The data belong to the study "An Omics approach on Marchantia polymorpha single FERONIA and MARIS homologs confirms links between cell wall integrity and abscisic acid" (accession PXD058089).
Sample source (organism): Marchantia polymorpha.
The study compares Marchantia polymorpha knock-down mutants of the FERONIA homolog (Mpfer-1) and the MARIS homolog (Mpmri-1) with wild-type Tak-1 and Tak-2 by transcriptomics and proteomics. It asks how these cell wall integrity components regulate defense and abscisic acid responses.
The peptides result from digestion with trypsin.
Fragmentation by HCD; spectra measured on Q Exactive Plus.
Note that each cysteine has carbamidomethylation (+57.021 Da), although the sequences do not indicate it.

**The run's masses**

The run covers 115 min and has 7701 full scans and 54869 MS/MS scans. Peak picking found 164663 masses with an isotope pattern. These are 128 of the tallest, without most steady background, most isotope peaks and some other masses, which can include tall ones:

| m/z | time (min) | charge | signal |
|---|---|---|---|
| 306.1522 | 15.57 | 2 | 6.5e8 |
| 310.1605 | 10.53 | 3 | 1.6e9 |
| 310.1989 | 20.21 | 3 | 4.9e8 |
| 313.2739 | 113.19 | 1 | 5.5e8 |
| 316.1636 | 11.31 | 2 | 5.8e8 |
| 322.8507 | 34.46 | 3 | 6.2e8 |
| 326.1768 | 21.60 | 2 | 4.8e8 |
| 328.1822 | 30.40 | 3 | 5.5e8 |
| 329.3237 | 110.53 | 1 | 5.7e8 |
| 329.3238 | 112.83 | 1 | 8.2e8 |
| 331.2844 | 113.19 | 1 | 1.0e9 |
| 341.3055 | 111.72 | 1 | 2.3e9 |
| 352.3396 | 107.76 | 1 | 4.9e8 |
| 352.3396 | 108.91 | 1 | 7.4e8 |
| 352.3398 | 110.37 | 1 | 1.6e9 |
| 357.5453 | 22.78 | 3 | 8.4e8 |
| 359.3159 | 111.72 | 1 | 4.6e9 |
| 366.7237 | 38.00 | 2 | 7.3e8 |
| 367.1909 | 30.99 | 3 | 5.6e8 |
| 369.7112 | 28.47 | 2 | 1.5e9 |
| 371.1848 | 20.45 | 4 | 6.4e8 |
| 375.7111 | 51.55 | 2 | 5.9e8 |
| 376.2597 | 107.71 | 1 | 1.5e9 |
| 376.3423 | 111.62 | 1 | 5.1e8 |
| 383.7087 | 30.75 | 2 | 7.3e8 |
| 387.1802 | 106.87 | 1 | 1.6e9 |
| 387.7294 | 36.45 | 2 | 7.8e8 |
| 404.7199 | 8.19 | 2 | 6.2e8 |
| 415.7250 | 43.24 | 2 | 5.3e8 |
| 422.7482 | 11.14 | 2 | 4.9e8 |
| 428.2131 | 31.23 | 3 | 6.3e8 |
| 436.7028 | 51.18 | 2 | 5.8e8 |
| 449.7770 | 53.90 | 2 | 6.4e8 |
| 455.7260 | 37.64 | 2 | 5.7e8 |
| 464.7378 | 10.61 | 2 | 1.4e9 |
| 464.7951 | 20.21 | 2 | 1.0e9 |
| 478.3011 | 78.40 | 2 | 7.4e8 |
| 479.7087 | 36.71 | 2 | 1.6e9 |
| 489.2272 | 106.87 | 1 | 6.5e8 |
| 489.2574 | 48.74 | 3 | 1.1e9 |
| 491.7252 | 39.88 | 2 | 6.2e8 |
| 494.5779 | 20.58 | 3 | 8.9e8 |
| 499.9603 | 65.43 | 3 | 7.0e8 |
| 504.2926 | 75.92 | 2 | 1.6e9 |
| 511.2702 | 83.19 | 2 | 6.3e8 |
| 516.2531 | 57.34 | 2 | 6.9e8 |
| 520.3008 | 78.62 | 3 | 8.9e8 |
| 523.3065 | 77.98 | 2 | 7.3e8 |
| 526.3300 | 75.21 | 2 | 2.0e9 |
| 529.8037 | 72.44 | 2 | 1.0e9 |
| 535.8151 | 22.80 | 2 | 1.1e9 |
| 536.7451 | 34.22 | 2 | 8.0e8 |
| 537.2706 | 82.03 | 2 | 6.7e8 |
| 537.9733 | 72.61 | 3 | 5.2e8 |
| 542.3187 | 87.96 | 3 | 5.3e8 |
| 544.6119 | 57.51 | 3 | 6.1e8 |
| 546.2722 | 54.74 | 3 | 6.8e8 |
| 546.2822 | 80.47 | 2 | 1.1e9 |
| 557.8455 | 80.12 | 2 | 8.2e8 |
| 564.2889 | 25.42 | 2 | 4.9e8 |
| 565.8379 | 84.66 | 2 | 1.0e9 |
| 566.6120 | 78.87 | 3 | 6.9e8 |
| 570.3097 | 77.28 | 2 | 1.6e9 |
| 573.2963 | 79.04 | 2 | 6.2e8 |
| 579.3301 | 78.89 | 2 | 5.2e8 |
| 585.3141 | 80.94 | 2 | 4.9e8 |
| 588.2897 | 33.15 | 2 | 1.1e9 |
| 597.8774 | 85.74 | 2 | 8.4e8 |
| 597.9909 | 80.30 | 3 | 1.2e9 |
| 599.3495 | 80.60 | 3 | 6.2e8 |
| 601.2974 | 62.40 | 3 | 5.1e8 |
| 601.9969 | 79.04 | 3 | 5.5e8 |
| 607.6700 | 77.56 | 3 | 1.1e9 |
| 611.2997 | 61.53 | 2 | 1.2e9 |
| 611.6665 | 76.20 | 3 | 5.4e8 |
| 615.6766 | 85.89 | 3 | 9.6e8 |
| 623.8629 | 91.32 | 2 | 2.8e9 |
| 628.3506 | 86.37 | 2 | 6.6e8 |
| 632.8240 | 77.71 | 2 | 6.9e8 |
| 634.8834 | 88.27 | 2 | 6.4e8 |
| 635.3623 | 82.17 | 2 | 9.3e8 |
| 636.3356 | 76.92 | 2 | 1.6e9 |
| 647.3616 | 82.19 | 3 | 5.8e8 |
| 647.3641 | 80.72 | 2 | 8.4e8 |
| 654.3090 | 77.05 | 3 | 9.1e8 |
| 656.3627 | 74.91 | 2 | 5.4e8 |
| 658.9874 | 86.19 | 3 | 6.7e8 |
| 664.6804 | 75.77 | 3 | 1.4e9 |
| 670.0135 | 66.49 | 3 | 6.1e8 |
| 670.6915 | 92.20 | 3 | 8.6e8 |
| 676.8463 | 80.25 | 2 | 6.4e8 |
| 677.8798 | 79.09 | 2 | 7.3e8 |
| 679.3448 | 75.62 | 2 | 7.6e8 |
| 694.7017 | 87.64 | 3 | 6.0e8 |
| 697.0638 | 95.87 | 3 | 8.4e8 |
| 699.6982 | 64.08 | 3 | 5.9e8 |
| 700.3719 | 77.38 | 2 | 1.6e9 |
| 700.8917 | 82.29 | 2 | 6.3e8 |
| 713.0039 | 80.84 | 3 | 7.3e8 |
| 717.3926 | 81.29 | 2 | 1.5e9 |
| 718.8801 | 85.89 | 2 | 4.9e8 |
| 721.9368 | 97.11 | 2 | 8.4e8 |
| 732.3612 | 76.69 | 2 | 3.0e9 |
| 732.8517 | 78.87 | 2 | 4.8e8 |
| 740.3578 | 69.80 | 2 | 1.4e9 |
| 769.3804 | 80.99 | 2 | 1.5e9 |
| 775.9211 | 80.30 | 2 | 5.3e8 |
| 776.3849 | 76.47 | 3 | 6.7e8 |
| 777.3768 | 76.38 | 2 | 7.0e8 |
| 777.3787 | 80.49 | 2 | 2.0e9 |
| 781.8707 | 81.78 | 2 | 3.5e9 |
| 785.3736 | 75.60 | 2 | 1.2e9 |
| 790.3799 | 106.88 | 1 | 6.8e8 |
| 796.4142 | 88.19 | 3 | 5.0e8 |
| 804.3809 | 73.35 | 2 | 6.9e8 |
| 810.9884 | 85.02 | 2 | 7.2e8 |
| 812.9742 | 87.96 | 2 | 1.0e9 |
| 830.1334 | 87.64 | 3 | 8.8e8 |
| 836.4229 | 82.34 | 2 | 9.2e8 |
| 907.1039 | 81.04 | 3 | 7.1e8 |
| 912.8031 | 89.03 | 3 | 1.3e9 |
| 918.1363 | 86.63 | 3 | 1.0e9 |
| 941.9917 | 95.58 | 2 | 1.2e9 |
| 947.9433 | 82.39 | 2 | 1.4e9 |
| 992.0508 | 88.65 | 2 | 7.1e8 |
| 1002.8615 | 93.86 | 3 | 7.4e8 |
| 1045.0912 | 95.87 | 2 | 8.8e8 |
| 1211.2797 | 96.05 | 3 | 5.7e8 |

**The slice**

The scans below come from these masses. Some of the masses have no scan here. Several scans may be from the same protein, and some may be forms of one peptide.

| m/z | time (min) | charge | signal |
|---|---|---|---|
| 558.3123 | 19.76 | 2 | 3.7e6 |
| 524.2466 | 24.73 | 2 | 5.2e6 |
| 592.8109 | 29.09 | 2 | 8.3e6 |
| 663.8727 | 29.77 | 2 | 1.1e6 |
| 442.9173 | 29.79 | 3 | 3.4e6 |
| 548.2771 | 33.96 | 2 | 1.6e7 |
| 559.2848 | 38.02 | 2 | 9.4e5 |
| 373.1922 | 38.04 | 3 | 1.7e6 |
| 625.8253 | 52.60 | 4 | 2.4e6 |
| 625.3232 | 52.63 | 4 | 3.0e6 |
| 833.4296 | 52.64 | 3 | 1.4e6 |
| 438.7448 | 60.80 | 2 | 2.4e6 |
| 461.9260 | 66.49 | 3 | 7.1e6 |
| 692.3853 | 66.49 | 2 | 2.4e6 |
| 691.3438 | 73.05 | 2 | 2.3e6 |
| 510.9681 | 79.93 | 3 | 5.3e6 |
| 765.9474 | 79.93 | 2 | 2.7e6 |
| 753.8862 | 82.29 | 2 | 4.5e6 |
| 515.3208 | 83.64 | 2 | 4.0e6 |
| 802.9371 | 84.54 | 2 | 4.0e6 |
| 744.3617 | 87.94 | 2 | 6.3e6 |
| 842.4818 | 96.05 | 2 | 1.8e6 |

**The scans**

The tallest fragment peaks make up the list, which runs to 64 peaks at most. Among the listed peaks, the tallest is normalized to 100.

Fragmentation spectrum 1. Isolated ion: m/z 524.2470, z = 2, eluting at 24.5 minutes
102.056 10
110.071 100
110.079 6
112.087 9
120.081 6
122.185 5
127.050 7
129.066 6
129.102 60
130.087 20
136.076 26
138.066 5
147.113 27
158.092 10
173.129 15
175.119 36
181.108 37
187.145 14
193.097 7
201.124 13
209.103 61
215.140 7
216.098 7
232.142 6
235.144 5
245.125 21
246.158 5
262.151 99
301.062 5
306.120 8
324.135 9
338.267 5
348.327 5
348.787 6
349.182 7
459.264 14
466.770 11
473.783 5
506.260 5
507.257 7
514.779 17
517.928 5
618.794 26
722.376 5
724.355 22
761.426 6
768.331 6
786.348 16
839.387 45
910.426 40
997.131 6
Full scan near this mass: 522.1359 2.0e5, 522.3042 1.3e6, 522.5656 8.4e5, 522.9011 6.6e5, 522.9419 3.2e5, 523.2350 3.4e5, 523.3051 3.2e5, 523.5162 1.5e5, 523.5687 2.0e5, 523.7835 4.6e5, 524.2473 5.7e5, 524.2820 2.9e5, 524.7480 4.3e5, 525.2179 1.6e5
Ranked matches:
- HADTVFDSR | 0.99
Source protein: Dethiobiotin synthase (AXG93_2899s1210, A0A176VCL0)
Identified fragments: immonium H 110.07 | y2 262.15 | b2 209.10 | y7 839.39 | y8 910.43 | a2 181.11 | y1 175.12 | y6 724.36 | y2-NH3 245.13 | b7 786.35 | TV-CO internal 173.13 | TV internal 201.12 | y1-NH3 158.09 | immonium R-NH3 112.09 | b3-H2O 306.12 | immonium F 120.08 | b7-H2O 768.33

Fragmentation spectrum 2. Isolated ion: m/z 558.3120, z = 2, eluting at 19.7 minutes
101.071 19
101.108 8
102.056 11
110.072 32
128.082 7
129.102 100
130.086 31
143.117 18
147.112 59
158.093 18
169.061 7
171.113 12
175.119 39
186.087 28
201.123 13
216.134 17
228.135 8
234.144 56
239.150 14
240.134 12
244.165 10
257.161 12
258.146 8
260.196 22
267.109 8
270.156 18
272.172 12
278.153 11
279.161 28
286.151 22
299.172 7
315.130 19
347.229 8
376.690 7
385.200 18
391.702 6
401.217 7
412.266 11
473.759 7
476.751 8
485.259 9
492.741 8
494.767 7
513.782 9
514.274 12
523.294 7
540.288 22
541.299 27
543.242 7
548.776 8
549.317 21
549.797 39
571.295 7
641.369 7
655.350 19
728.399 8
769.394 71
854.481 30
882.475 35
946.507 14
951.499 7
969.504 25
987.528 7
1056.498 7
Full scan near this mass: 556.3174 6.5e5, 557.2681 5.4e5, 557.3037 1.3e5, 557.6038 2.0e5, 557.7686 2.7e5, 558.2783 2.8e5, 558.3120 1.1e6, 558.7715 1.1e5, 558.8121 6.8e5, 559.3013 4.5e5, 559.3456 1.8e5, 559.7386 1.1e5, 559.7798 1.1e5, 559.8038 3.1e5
Ranked matches:
- RVGVENNLSK | 0.99
Source protein: Glycylpeptide N-tetradecanoyltransferase (AXG93_1774s1220, A0A176W3D7)
Identified fragments: y1-H2O 129.10 | b7 769.39 | y1 147.11 | y2 234.14 | p-NH3++ 549.80 | b8 882.48 | y1-NH3 130.09 | a8 854.48 | b9 969.50 | b6 655.35 | b7++ 385.20 | y2-H2O 216.13 | b2-NH3 239.15 | LS internal 201.12 | b4 412.27 | immonium E 102.06 | b9++ 485.26 | y3 347.23 | b9-NH3++ 476.75 | immonium K 101.11 | NL internal 228.14 | b9-H2O 951.50 | b7-NH3++ 376.69 | b5-H2O 523.29

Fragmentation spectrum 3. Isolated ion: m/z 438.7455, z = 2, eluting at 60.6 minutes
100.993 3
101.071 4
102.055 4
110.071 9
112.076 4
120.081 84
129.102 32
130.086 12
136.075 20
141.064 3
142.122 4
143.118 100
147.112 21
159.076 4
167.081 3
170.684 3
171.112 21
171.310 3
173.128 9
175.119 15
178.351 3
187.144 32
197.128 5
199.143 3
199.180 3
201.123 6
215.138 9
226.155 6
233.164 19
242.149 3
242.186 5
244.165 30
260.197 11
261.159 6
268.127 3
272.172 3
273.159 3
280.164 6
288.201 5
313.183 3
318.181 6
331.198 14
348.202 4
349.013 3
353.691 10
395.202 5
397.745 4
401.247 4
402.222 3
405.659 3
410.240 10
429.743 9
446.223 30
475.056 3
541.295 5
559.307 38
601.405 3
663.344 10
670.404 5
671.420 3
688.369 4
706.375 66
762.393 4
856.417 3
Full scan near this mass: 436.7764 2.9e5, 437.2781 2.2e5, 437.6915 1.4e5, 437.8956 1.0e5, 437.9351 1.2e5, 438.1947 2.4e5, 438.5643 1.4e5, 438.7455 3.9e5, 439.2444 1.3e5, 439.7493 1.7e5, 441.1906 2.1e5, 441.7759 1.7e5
Ranked matches:
- GLFLDSPK | 0.99
Source protein: Dethiobiotin synthase (AXG93_2899s1210, A0A176VCL0)
Identified fragments: a2 143.12 | immonium F 120.08 | y6 706.38 | y5 559.31 | y1-H2O 129.10 | y2 244.17 | y4 446.22 | b2 171.11 | y1 147.11 | LF-CO internal 233.16 | y3 331.20 | y1-NH3 130.09 | y6++ 353.69 | p-H2O++ 429.74 | LF internal 261.16 | b3 318.18 | y2-H2O 226.16 | y5-H2O 541.30 | y6-H2O 688.37 | y3-H2O 313.18

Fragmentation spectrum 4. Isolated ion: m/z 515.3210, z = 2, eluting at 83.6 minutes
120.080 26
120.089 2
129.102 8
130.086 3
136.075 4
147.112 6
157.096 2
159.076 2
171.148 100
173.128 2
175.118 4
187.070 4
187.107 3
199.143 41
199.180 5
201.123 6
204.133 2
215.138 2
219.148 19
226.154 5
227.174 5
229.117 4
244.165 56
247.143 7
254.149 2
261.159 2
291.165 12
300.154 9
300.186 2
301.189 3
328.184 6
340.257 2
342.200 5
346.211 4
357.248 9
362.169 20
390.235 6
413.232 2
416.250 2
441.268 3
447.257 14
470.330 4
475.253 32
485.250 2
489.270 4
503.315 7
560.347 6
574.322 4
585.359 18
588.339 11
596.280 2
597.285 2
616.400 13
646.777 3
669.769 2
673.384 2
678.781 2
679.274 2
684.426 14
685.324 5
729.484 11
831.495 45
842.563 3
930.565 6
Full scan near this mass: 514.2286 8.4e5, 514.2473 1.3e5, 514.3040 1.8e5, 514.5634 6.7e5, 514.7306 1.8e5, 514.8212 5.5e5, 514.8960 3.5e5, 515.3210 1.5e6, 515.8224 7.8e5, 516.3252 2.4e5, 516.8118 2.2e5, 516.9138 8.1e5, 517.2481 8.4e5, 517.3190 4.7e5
Ranked matches:
- VVFVDIIPK | 0.99
Source protein: 4-coumarate--CoA ligase (AXG93_219s1020, A0A176WHW4)
Identified fragments: a2 171.15 | y2 244.17 | y7 831.50 | b2 199.14 | FVDI internal 475.25 | immonium F 120.08 | FVD internal 362.17 | VF-CO internal 219.15 | y5 585.36 | y6 684.43 | y3 357.25 | y1-H2O 129.10 | VF internal 247.14 | y8 930.57 | VDI internal 328.18 | DI-CO internal 201.12 | y1 147.11 | II-CO internal 199.18 | II internal 227.17 | y2-H2O 226.15 | DII internal 342.20 | y4 470.33 | DI internal 229.12 | b3 346.21 | y1-NH3 130.09 | VDII internal 441.27 | y7++ 416.25 | b6 673.38

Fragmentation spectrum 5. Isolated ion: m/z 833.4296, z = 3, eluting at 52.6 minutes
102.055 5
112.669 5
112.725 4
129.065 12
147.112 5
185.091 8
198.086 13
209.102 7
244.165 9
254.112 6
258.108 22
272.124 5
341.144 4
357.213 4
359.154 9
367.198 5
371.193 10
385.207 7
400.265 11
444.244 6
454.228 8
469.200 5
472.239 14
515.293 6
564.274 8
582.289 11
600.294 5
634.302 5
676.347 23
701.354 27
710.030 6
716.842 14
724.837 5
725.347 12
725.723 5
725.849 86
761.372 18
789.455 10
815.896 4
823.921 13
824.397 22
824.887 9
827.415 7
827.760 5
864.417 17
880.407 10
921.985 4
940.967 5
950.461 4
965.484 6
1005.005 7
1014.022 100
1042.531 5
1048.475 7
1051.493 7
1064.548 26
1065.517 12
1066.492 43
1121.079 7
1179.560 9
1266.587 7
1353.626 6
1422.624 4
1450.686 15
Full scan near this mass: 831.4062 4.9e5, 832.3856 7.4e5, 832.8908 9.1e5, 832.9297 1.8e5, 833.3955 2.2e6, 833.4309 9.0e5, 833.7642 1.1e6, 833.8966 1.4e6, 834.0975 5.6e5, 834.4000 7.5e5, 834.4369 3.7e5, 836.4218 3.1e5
Ranked matches:
- GAELTPSGSEDKVSEQQRPLLEK | 0.90
Source protein: Choline transporter-like protein (AXG93_2960s1450, A0A176WA35)
Identified fragments: y18++ 1014.02 | y19++ 1064.55 | b3 258.11 | b5 472.24 | b2 129.07 | b4 371.19 | b5-H2O 454.23 | p-H2O+++ 827.42 | y20++ 1121.08 | y18-H2O++ 1005.01 | a5 444.24 | y17++ 965.48 | immonium E 102.06 | y1 147.11 | p-NH3+++ 827.76 | b18++ 950.46 | y16++ 921.99

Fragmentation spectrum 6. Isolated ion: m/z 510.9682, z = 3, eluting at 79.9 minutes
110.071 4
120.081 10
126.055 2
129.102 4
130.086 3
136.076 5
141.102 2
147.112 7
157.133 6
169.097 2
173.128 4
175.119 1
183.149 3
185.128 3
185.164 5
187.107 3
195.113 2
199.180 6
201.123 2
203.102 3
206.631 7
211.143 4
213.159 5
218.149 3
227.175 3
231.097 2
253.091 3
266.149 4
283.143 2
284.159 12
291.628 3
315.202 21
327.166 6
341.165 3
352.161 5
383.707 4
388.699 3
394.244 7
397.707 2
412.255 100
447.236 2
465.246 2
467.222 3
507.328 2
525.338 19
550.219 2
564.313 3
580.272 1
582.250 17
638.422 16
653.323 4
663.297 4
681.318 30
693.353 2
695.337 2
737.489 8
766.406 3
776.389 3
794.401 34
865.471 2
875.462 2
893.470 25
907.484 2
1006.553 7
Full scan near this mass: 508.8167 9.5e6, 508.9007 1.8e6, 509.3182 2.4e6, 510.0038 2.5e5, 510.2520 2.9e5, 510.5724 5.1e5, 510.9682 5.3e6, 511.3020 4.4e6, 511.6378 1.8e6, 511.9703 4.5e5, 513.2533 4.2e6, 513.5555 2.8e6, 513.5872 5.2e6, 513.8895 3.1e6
Ranked matches:
- TEVHDVLVLLPPAK | 0.99
Source protein: Choline transporter-like protein (AXG93_2960s1450, A0A176WA35)
Identified fragments: y4 412.26 | b7 794.40 | b6 681.32 | b8 893.47 | y3 315.20 | y5 525.34 | b5 582.25 | y6 638.42 | y7 737.49 | b9 1006.55 | y4-H2O 394.24 | y4++ 206.63 | y1 147.11 | LL-CO internal 199.18 | VL internal 213.16 | VL-CO internal 185.16 | VHD internal 352.16 | y1-H2O 129.10 | LP internal 211.14 | PPA internal 266.15 | immonium H 110.07 | a6 653.32 | LP-CO internal 183.15 | a7 766.41 | y2 218.15 | a2 203.10 | b5++ 291.63 | b7-H2O 776.39 | LL internal 227.18 | b4 467.22 | y1-NH3 130.09 | HD internal 253.09 | b6++ 341.17 | b7-H2O++ 388.70 | HDVL internal 465.25 | b7++ 397.71 | b8-H2O 875.46 | b2 231.10 | PP internal 195.11 | b8++ 447.24 | y2-NH3 201.12 | a8 865.47 | PA internal 169.10 | PA-CO internal 141.10

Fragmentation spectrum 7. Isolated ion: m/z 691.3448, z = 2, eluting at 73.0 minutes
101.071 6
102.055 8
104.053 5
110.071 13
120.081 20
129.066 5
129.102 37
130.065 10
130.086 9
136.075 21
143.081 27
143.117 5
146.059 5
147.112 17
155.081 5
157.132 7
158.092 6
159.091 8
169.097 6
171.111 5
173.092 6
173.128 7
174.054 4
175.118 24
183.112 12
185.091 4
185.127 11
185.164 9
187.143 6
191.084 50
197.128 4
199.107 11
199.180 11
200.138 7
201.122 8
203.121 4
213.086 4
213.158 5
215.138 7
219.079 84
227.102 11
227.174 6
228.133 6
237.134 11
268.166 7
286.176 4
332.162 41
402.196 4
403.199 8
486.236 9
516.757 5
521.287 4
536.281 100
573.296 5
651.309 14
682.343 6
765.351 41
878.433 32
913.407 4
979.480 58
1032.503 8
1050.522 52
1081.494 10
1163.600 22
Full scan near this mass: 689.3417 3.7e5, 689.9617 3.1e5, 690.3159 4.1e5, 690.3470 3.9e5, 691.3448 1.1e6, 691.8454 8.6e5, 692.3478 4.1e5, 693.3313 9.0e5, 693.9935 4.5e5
Ranked matches:
- SMLATLNDPYTR | 0.99
Source protein: C-terminal processing peptidase (Mp_7g16940, A0AAF6C0K3)
Identified fragments: y4 536.28 | b2 219.08 | y8 979.48 | y9 1050.52 | a2 191.08 | b3 332.16 | y6 765.35 | y7 878.43 | y1 175.12 | y10 1163.60 | immonium Y 136.08 | y5 651.31 | LA internal 185.13 | b5-H2O 486.24 | y9-H2O 1032.50 | b4 403.20 | LN-CO internal 200.14 | TL internal 215.14 | LAT-H2O internal 268.17 | LA-CO internal 157.13 | TL-CO internal 187.14 | AT internal 173.09 | LN internal 228.13 | y1-NH3 158.09 | AT-H2O internal 155.08 | immonium M 104.05 | y10-H2O++ 573.30 | y9-H2O++ 516.76 | LAT internal 286.18 | TL-H2O internal 197.13 | DP-CO internal 185.09 | DP internal 213.09

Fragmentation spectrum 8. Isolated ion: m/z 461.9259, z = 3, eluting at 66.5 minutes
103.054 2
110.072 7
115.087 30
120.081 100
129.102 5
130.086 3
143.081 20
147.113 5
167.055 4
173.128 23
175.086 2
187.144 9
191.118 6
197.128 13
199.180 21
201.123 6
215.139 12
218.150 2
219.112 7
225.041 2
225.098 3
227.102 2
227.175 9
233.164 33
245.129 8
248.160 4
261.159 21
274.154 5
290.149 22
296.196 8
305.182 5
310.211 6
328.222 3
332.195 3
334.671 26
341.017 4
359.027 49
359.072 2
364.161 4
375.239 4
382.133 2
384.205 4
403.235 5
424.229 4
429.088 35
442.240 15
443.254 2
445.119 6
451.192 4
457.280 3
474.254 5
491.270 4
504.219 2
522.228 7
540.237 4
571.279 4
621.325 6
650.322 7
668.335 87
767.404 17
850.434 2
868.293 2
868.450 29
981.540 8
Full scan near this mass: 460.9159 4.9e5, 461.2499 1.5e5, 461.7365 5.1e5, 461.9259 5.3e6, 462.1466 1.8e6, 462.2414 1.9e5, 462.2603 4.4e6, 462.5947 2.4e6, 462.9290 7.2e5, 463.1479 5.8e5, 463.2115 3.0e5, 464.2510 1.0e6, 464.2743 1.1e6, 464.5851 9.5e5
Ranked matches:
- AAFLITVPEHSAK | 0.99
Source protein: 4-coumarate--CoA ligase (AXG93_219s1020, A0A176WHW4)
Identified fragments: immonium F 120.08 | y6 668.34 | FL-CO internal 233.16 | a2 115.09 | y8 868.45 | y6++ 334.67 | b3 290.15 | FL internal 261.16 | LI-CO internal 199.18 | b2 143.08 | y7 767.40 | y4 442.24 | VP internal 197.13 | IT internal 215.14 | IT-CO internal 187.14 | LI internal 227.18 | y9 981.54 | AF internal 219.11 | y6-H2O 650.32 | PEHSA internal 522.23 | immonium H 110.07 | AF-CO internal 191.12 | LIT-H2O internal 310.21 | y2-NH3 201.12 | y1-H2O 129.10 | b4 403.24 | y3 305.18 | y1 147.11 | y5 571.28 | a4 375.24 | y9++ 491.27 | PEH internal 364.16 | PEHS internal 451.19 | y7++ 384.21 | y4-H2O 424.23 | AFL internal 332.20 | LIT internal 328.22 | y1-NH3 130.09 | HS internal 225.10 | y8-H2O 850.43 | PE internal 227.10 | y2 218.15

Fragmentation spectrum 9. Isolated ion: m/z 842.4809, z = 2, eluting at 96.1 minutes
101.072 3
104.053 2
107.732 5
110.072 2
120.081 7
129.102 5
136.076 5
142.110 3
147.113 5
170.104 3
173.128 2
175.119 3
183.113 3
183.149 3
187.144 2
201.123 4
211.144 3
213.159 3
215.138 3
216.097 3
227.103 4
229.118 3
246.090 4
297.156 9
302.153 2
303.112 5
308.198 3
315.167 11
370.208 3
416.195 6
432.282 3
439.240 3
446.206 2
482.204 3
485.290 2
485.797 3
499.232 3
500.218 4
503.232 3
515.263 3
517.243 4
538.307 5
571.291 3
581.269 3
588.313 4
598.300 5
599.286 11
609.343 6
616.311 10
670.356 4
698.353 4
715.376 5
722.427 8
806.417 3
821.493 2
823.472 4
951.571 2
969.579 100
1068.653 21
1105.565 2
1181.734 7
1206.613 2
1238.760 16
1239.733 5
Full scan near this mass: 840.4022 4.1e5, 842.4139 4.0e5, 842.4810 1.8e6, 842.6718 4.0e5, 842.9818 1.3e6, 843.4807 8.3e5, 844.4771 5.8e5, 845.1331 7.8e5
Ranked matches:
- VTNMGLVPPIMVALTK | 0.99
Source protein: 4-coumarate--CoA ligase (AXG93_219s1020, A0A176WHW4)
Identified fragments: y9 969.58 | y10 1068.65 | y12 1238.76 | b3 315.17 | b6-NH3 599.29 | b6 616.31 | b3-H2O 297.16 | y11 1181.73 | PPIMVA internal 609.34 | NMGL internal 416.20 | PPIMV internal 538.31 | NMG internal 303.11 | b7 715.38 | y1-H2O 129.10 | b6-H2O 598.30 | y1 147.11 | b7-NH3 698.35 | NM internal 246.09 | b2 201.12 | a6 588.31 | TN internal 216.10 | PPI internal 308.20 | y4 432.28 | b2-H2O 183.11 | LT internal 215.14 | LV internal 213.16 | PI internal 211.14 | b5 503.23 | PI-CO internal 183.15 | PPIM internal 439.24 | y9-H2O 951.57 | MGL internal 302.15 | immonium M 104.05 | LT-CO internal 187.14 | y9++ 485.29 | b4 446.21 | a2 173.13

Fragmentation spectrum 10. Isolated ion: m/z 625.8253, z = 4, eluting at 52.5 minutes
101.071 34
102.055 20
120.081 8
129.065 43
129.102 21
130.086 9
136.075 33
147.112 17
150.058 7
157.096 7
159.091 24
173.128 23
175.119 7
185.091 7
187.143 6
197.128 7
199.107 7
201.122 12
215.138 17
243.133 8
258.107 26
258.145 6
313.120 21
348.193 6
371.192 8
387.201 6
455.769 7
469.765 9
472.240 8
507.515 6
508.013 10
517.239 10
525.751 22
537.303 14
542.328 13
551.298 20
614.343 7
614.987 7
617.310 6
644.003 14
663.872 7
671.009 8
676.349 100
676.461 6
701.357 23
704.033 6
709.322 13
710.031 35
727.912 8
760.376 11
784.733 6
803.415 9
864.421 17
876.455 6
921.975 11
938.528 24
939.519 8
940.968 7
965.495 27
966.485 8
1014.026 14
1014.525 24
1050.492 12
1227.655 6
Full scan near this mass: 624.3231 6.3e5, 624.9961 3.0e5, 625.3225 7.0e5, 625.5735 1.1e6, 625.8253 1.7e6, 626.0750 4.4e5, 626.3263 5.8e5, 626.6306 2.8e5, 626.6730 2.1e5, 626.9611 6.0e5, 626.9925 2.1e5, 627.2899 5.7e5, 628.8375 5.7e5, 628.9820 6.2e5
Ranked matches:
- GAELTPSGSEDKVSEQQRPLLEK picked at isotope +2 | 0.90
Source protein: Choline transporter-like protein (AXG93_2960s1450, A0A176WA35)
Identified fragments: y18+++ 676.35 | b2 129.07 | y19+++ 710.03 | a2 101.07 | y17++ 965.50 | b3 258.11 | y18++ iso1 1014.53 | y1-H2O 129.10 | immonium E 102.06 | y1 147.11 | LT internal 215.14 | y17+++ 644.00 | y18++ 1014.03 | y16++ 921.98 | y1-NH3 130.09 | EL internal 243.13 | y12++ 727.91 | b5 472.24 | b4 371.19 | TP internal 199.11 | y16+++ 614.99 | LT-H2O internal 197.13 | y11++ 663.87 | PS internal 185.09 | PS-CO internal 157.10 | y10++ 614.34 | y2-H2O 258.15 | LT-CO internal 187.14 | y10 1227.66 | b22+++ 784.73

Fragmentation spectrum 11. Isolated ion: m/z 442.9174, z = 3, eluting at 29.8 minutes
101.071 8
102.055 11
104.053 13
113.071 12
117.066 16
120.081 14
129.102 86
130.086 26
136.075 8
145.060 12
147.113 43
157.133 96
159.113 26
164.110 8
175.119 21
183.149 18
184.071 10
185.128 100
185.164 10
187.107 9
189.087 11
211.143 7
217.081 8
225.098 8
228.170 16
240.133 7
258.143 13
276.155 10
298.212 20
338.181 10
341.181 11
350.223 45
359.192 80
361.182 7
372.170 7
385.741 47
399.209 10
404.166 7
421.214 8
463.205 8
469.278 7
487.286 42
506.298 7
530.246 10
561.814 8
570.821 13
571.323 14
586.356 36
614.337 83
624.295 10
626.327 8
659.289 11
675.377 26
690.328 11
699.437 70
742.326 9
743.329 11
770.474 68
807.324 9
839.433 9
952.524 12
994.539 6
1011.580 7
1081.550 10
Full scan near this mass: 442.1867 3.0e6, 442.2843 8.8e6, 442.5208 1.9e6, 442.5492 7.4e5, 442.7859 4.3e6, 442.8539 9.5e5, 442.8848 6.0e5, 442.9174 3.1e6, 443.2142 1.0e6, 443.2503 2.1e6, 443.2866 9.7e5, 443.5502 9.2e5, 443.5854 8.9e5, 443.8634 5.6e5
Ranked matches:
- VSEQQRPLLEK | 0.99
Source protein: Choline transporter-like protein (AXG93_2960s1450, A0A176WA35)
Identified fragments: y1-H2O 129.10 | y10++ 614.34 | y1 147.11 | a2 159.11 | y1-NH3 130.09 | y9++ iso1 571.32 | y2-H2O 258.14 | y9++ 570.82 | immonium E 102.06 | y2 276.16 | b2 187.11 | y9-H2O++ 561.81 | immonium Q 101.07 | y8++ 506.30
Further peaks fit a co-eluting peptide: IALVKPDK (2+, m/z 442.28): b2 185.13 | b3 298.21 | y3 359.19 | y4 487.29 | y5 586.36 | y6 699.44 | y7 770.47

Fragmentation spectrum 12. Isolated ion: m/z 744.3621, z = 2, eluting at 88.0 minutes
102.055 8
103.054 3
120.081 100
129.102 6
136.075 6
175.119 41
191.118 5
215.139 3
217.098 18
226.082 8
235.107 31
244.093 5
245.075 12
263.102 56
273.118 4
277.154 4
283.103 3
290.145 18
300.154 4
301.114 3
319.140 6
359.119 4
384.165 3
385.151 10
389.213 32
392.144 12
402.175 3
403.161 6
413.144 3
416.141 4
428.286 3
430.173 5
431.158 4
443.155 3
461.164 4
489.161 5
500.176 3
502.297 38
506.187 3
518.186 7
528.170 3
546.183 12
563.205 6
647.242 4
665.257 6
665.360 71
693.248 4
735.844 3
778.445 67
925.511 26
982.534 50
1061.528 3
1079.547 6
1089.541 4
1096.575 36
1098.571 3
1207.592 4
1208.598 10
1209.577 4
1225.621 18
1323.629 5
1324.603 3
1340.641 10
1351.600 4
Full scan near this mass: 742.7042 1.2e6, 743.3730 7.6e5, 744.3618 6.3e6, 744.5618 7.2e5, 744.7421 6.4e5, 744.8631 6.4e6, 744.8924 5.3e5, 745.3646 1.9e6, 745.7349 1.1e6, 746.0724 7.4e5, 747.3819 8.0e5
Ranked matches:
- FDENGFLYIVDR | 0.99
Source protein: 4-coumarate--CoA ligase (AXG93_219s1020, A0A176WHW4)
Identified fragments: immonium F 120.08 | y5 665.36 | y6 778.45 | b2 263.10 | y8 982.53 | y1 175.12 | y4 502.30 | y9 1096.58 | y3 389.21 | a2 235.11 | y7 925.51 | y2 290.15 | y10 1225.62 | b3 392.14 | DE internal 245.08 | b5-NH3 546.18 | y11 1340.64 | y10-NH3 1208.60 | immonium E 102.06 | EN-H2O internal 226.08 | NGF internal 319.14 | y9-NH3 1079.55 | immonium Y 136.08 | b5 563.21 | b4-NH3 489.16 | EN internal 244.09 | y11-NH3 1323.63 | DEN internal 359.12 | LY internal 277.15 | y2-NH3 273.12 | b6-NH3 693.25 | DENG internal 416.14 | ENG-H2O internal 283.10 | ENG internal 301.11 | b4 506.19 | p-NH3++ 735.84

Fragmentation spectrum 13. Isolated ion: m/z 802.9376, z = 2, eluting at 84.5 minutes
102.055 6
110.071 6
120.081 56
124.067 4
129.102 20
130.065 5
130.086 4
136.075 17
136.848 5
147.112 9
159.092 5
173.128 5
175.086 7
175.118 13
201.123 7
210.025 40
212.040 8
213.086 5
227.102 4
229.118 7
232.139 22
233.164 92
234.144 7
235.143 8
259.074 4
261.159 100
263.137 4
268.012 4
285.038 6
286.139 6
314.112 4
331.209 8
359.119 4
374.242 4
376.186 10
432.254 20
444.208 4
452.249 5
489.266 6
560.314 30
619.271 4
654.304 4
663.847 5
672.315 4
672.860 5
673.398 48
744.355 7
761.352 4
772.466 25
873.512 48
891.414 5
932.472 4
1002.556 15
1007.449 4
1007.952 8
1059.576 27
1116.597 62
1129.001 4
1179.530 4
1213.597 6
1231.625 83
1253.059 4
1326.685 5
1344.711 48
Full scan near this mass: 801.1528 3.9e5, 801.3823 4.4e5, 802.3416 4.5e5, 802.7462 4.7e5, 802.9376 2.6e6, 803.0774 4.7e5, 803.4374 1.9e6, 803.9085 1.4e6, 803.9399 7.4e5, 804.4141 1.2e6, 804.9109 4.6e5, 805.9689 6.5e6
Ranked matches:
- LFLDGGETVIQTVGR | 0.99
Source protein: C-terminal processing peptidase (Mp_7g16940, A0AAF6C0K3)
Identified fragments: b2 261.16 | a2 233.16 | y12 1231.63 | y11 1116.60 | immonium F 120.08 | y8 873.51 | y13 1344.71 | y6 673.40 | y5 560.31 | y10 1059.58 | y7 772.47 | y2 232.14 | y4 432.25 | y9 1002.56 | y1 175.12 | FLD internal 376.19 | y3 331.21 | TV internal 201.12 | LD internal 229.12 | b4 489.27 | immonium E 102.06 | LDG internal 286.14 | TV-CO internal 173.13 | y13++ 672.86 | y13-H2O++ 663.85 | b3 374.24 | b9 932.47 | DGGE internal 359.12

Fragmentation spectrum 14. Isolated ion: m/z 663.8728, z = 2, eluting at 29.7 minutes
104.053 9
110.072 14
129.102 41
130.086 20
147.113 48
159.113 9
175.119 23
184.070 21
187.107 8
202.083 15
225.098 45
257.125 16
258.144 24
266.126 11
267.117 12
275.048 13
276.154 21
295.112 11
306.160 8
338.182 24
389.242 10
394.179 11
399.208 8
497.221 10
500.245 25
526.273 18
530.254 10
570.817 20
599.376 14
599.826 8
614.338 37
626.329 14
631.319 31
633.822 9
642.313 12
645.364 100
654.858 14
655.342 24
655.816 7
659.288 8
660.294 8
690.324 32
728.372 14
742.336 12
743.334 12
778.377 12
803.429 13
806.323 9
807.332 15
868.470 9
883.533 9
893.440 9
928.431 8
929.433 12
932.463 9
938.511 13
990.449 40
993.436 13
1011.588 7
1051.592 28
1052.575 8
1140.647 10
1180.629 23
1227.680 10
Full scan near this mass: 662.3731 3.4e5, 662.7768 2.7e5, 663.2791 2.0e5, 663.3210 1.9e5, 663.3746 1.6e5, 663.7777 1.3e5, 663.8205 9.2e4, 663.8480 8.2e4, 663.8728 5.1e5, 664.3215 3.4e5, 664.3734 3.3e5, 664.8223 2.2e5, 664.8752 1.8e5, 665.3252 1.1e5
Same neutral mass as scan 11, at another charge and at about the same time. The peaks in common include that scan's b2, y1, y2, y9++ and y10++.
Ranked matches:
- VSEQQRPLLEK | 0.99
Source protein: Choline transporter-like protein (AXG93_2960s1450, A0A176WA35)
Identified fragments: y1 147.11 | y1-H2O 129.10 | y10++ 614.34 | b9 1051.59 | y2-H2O 258.14 | b10 1180.63 | y2 276.15 | y9++ 570.82 | y1-NH3 130.09 | y5 599.38 | b6 728.37 | p-H2O++ 654.86 | b8 938.51 | y3 389.24 | y10 1227.68 | y9 1140.65 | a2 159.11 | y7 883.53 | b2 187.11 | y8 1011.59
Further peaks fit a co-eluting peptide: GSGMSVM[Oxidation]EMSHR (2+, m/z 662.78): y1 175.12 | b3 202.08 | y3 399.21 | y4 530.25 | y5 659.29 | y6 806.32

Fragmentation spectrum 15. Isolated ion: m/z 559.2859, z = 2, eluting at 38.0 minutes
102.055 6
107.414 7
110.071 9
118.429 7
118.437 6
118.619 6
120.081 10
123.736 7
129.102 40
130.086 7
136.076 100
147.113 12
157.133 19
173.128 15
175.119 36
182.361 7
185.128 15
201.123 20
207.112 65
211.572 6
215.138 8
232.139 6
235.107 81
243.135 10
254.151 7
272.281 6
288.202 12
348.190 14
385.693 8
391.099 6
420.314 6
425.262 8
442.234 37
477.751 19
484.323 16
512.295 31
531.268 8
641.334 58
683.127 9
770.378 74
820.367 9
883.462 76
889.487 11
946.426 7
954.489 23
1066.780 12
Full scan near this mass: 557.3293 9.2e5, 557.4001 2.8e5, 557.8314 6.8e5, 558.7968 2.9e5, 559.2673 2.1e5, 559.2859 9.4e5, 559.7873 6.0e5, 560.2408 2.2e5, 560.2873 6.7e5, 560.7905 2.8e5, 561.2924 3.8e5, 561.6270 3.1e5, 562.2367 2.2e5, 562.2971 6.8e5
Ranked matches:
- YALEESHLR | 0.99
Source protein: Dethiobiotin synthase (AXG93_2899s1210, A0A176VCL0)
Identified fragments: immonium Y 136.08 | b2 235.11 | y7 883.46 | y6 770.38 | a2 207.11 | y5 641.33 | y7++ 442.23 | y1 175.12 | y4 512.30 | AL-CO internal 157.13 | y8++ 477.75 | AL internal 185.13 | b3 348.19 | y2 288.20 | LE internal 243.14 | immonium H 110.07 | LE-CO internal 215.14 | y6++ 385.69 | y3 425.26 | immonium E 102.06

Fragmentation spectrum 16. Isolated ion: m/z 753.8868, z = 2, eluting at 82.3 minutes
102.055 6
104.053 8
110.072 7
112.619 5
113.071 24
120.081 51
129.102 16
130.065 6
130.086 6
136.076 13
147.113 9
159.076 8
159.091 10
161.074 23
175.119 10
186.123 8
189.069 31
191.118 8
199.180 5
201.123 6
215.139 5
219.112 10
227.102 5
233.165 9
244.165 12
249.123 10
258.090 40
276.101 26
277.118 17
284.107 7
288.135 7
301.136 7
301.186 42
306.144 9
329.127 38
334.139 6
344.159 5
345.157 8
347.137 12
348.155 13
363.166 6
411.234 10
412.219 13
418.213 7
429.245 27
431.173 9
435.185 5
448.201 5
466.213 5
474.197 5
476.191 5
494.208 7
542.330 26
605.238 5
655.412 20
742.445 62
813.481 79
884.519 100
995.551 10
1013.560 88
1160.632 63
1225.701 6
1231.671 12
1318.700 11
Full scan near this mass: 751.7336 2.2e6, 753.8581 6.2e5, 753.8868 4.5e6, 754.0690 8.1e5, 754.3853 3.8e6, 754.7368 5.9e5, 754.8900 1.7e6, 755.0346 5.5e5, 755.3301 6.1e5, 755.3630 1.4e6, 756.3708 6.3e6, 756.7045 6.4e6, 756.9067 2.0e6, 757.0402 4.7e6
Ranked matches:
- GMSAFEAASLIQGPK | 0.99
Source protein: C-terminal processing peptidase (Mp_7g16940, A0AAF6C0K3)
Identified fragments: y9 884.52 | y10 1013.56 | y8 813.48 | y11 1160.63 | y7 742.45 | immonium F 120.08 | y3 301.19 | b3-H2O 258.09 | b4-H2O 329.13 | b2 189.07 | y4 429.25 | b3 276.10 | y5 542.33 | a2 161.07 | y6 655.41 | FE internal 277.12 | y1-H2O 129.10 | AFE internal 348.16 | y4-NH3 412.22 | y12 1231.67 | b4 347.14 | y2 244.17 | y13 1318.70 | y4-H2O 411.23 | y10-H2O 995.55 | FE-CO internal 249.12 | AF internal 219.11 | SAF internal 306.14 | y1 147.11 | immonium M 104.05 | AF-CO internal 191.12 | SA internal 159.08 | SAF-H2O internal 288.14 | b5 494.21 | SL internal 201.12 | y1-NH3 130.09 | immonium E 102.06 | a5 466.21 | b6-H2O 605.24 | SAFE internal 435.19

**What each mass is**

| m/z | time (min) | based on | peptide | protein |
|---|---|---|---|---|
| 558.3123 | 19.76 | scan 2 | RVGVENNLSK | Glycylpeptide N-tetradecanoyltransferase (A0A176W3D7) |
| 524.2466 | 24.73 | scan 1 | HADTVFDSR | Dethiobiotin synthase (A0A176VCL0) |
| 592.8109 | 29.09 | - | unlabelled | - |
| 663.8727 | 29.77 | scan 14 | VSEQQRPLLEK | Choline transporter-like protein (A0A176WA35) |
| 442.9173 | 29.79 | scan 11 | VSEQQRPLLEK | Choline transporter-like protein (A0A176WA35) |
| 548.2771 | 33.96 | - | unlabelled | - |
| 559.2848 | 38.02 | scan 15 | YALEESHLR | Dethiobiotin synthase (A0A176VCL0) |
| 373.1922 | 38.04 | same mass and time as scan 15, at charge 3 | YALEESHLR | Dethiobiotin synthase (A0A176VCL0) |
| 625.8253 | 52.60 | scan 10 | GAELTPSGSEDKVSEQQRPLLEK picked at isotope +2 | Choline transporter-like protein (A0A176WA35) |
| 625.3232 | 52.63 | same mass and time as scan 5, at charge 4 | GAELTPSGSEDKVSEQQRPLLEK | Choline transporter-like protein (A0A176WA35) |
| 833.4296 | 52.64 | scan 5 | GAELTPSGSEDKVSEQQRPLLEK | Choline transporter-like protein (A0A176WA35) |
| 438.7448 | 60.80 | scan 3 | GLFLDSPK | Dethiobiotin synthase (A0A176VCL0) |
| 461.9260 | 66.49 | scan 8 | AAFLITVPEHSAK | 4-coumarate--CoA ligase (A0A176WHW4) |
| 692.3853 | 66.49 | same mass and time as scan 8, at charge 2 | AAFLITVPEHSAK | 4-coumarate--CoA ligase (A0A176WHW4) |
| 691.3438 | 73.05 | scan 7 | SMLATLNDPYTR | C-terminal processing peptidase (A0AAF6C0K3) |
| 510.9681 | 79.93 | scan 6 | TEVHDVLVLLPPAK | Choline transporter-like protein (A0A176WA35) |
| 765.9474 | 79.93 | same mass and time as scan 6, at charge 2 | TEVHDVLVLLPPAK | Choline transporter-like protein (A0A176WA35) |
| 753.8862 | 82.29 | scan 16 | GMSAFEAASLIQGPK | C-terminal processing peptidase (A0AAF6C0K3) |
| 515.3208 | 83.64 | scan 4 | VVFVDIIPK | 4-coumarate--CoA ligase (A0A176WHW4) |
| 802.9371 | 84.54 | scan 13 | LFLDGGETVIQTVGR | C-terminal processing peptidase (A0AAF6C0K3) |
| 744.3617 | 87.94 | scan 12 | FDENGFLYIVDR | 4-coumarate--CoA ligase (A0A176WHW4) |
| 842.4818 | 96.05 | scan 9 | VTNMGLVPPIMVALTK | 4-coumarate--CoA ligase (A0A176WHW4) |

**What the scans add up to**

- Scans 1, 3 and 15: 3 peptides of Dethiobiotin synthase (AXG93_2899s1210, A0A176VCL0). These scans cover residues 408-416, 617-624 and 650-658 of its 931 residues.
- Scans 4, 8, 9 and 12: 4 peptides of 4-coumarate--CoA ligase (AXG93_219s1020, A0A176WHW4). These scans cover residues 125-137, 284-299, 430-441 and 519-527 of its 548 residues.
- Scans 5, 6, 10, 11 and 14: 3 peptides of Choline transporter-like protein (AXG93_2960s1450, A0A176WA35). These scans cover residues 2-24 and 547-560 of its 570 residues.
- Scans 7, 13 and 16: 3 peptides of C-terminal processing peptidase (Mp_7g16940, A0AAF6C0K3). These scans cover residues 303-314, 379-393 and 490-504 of its 629 residues.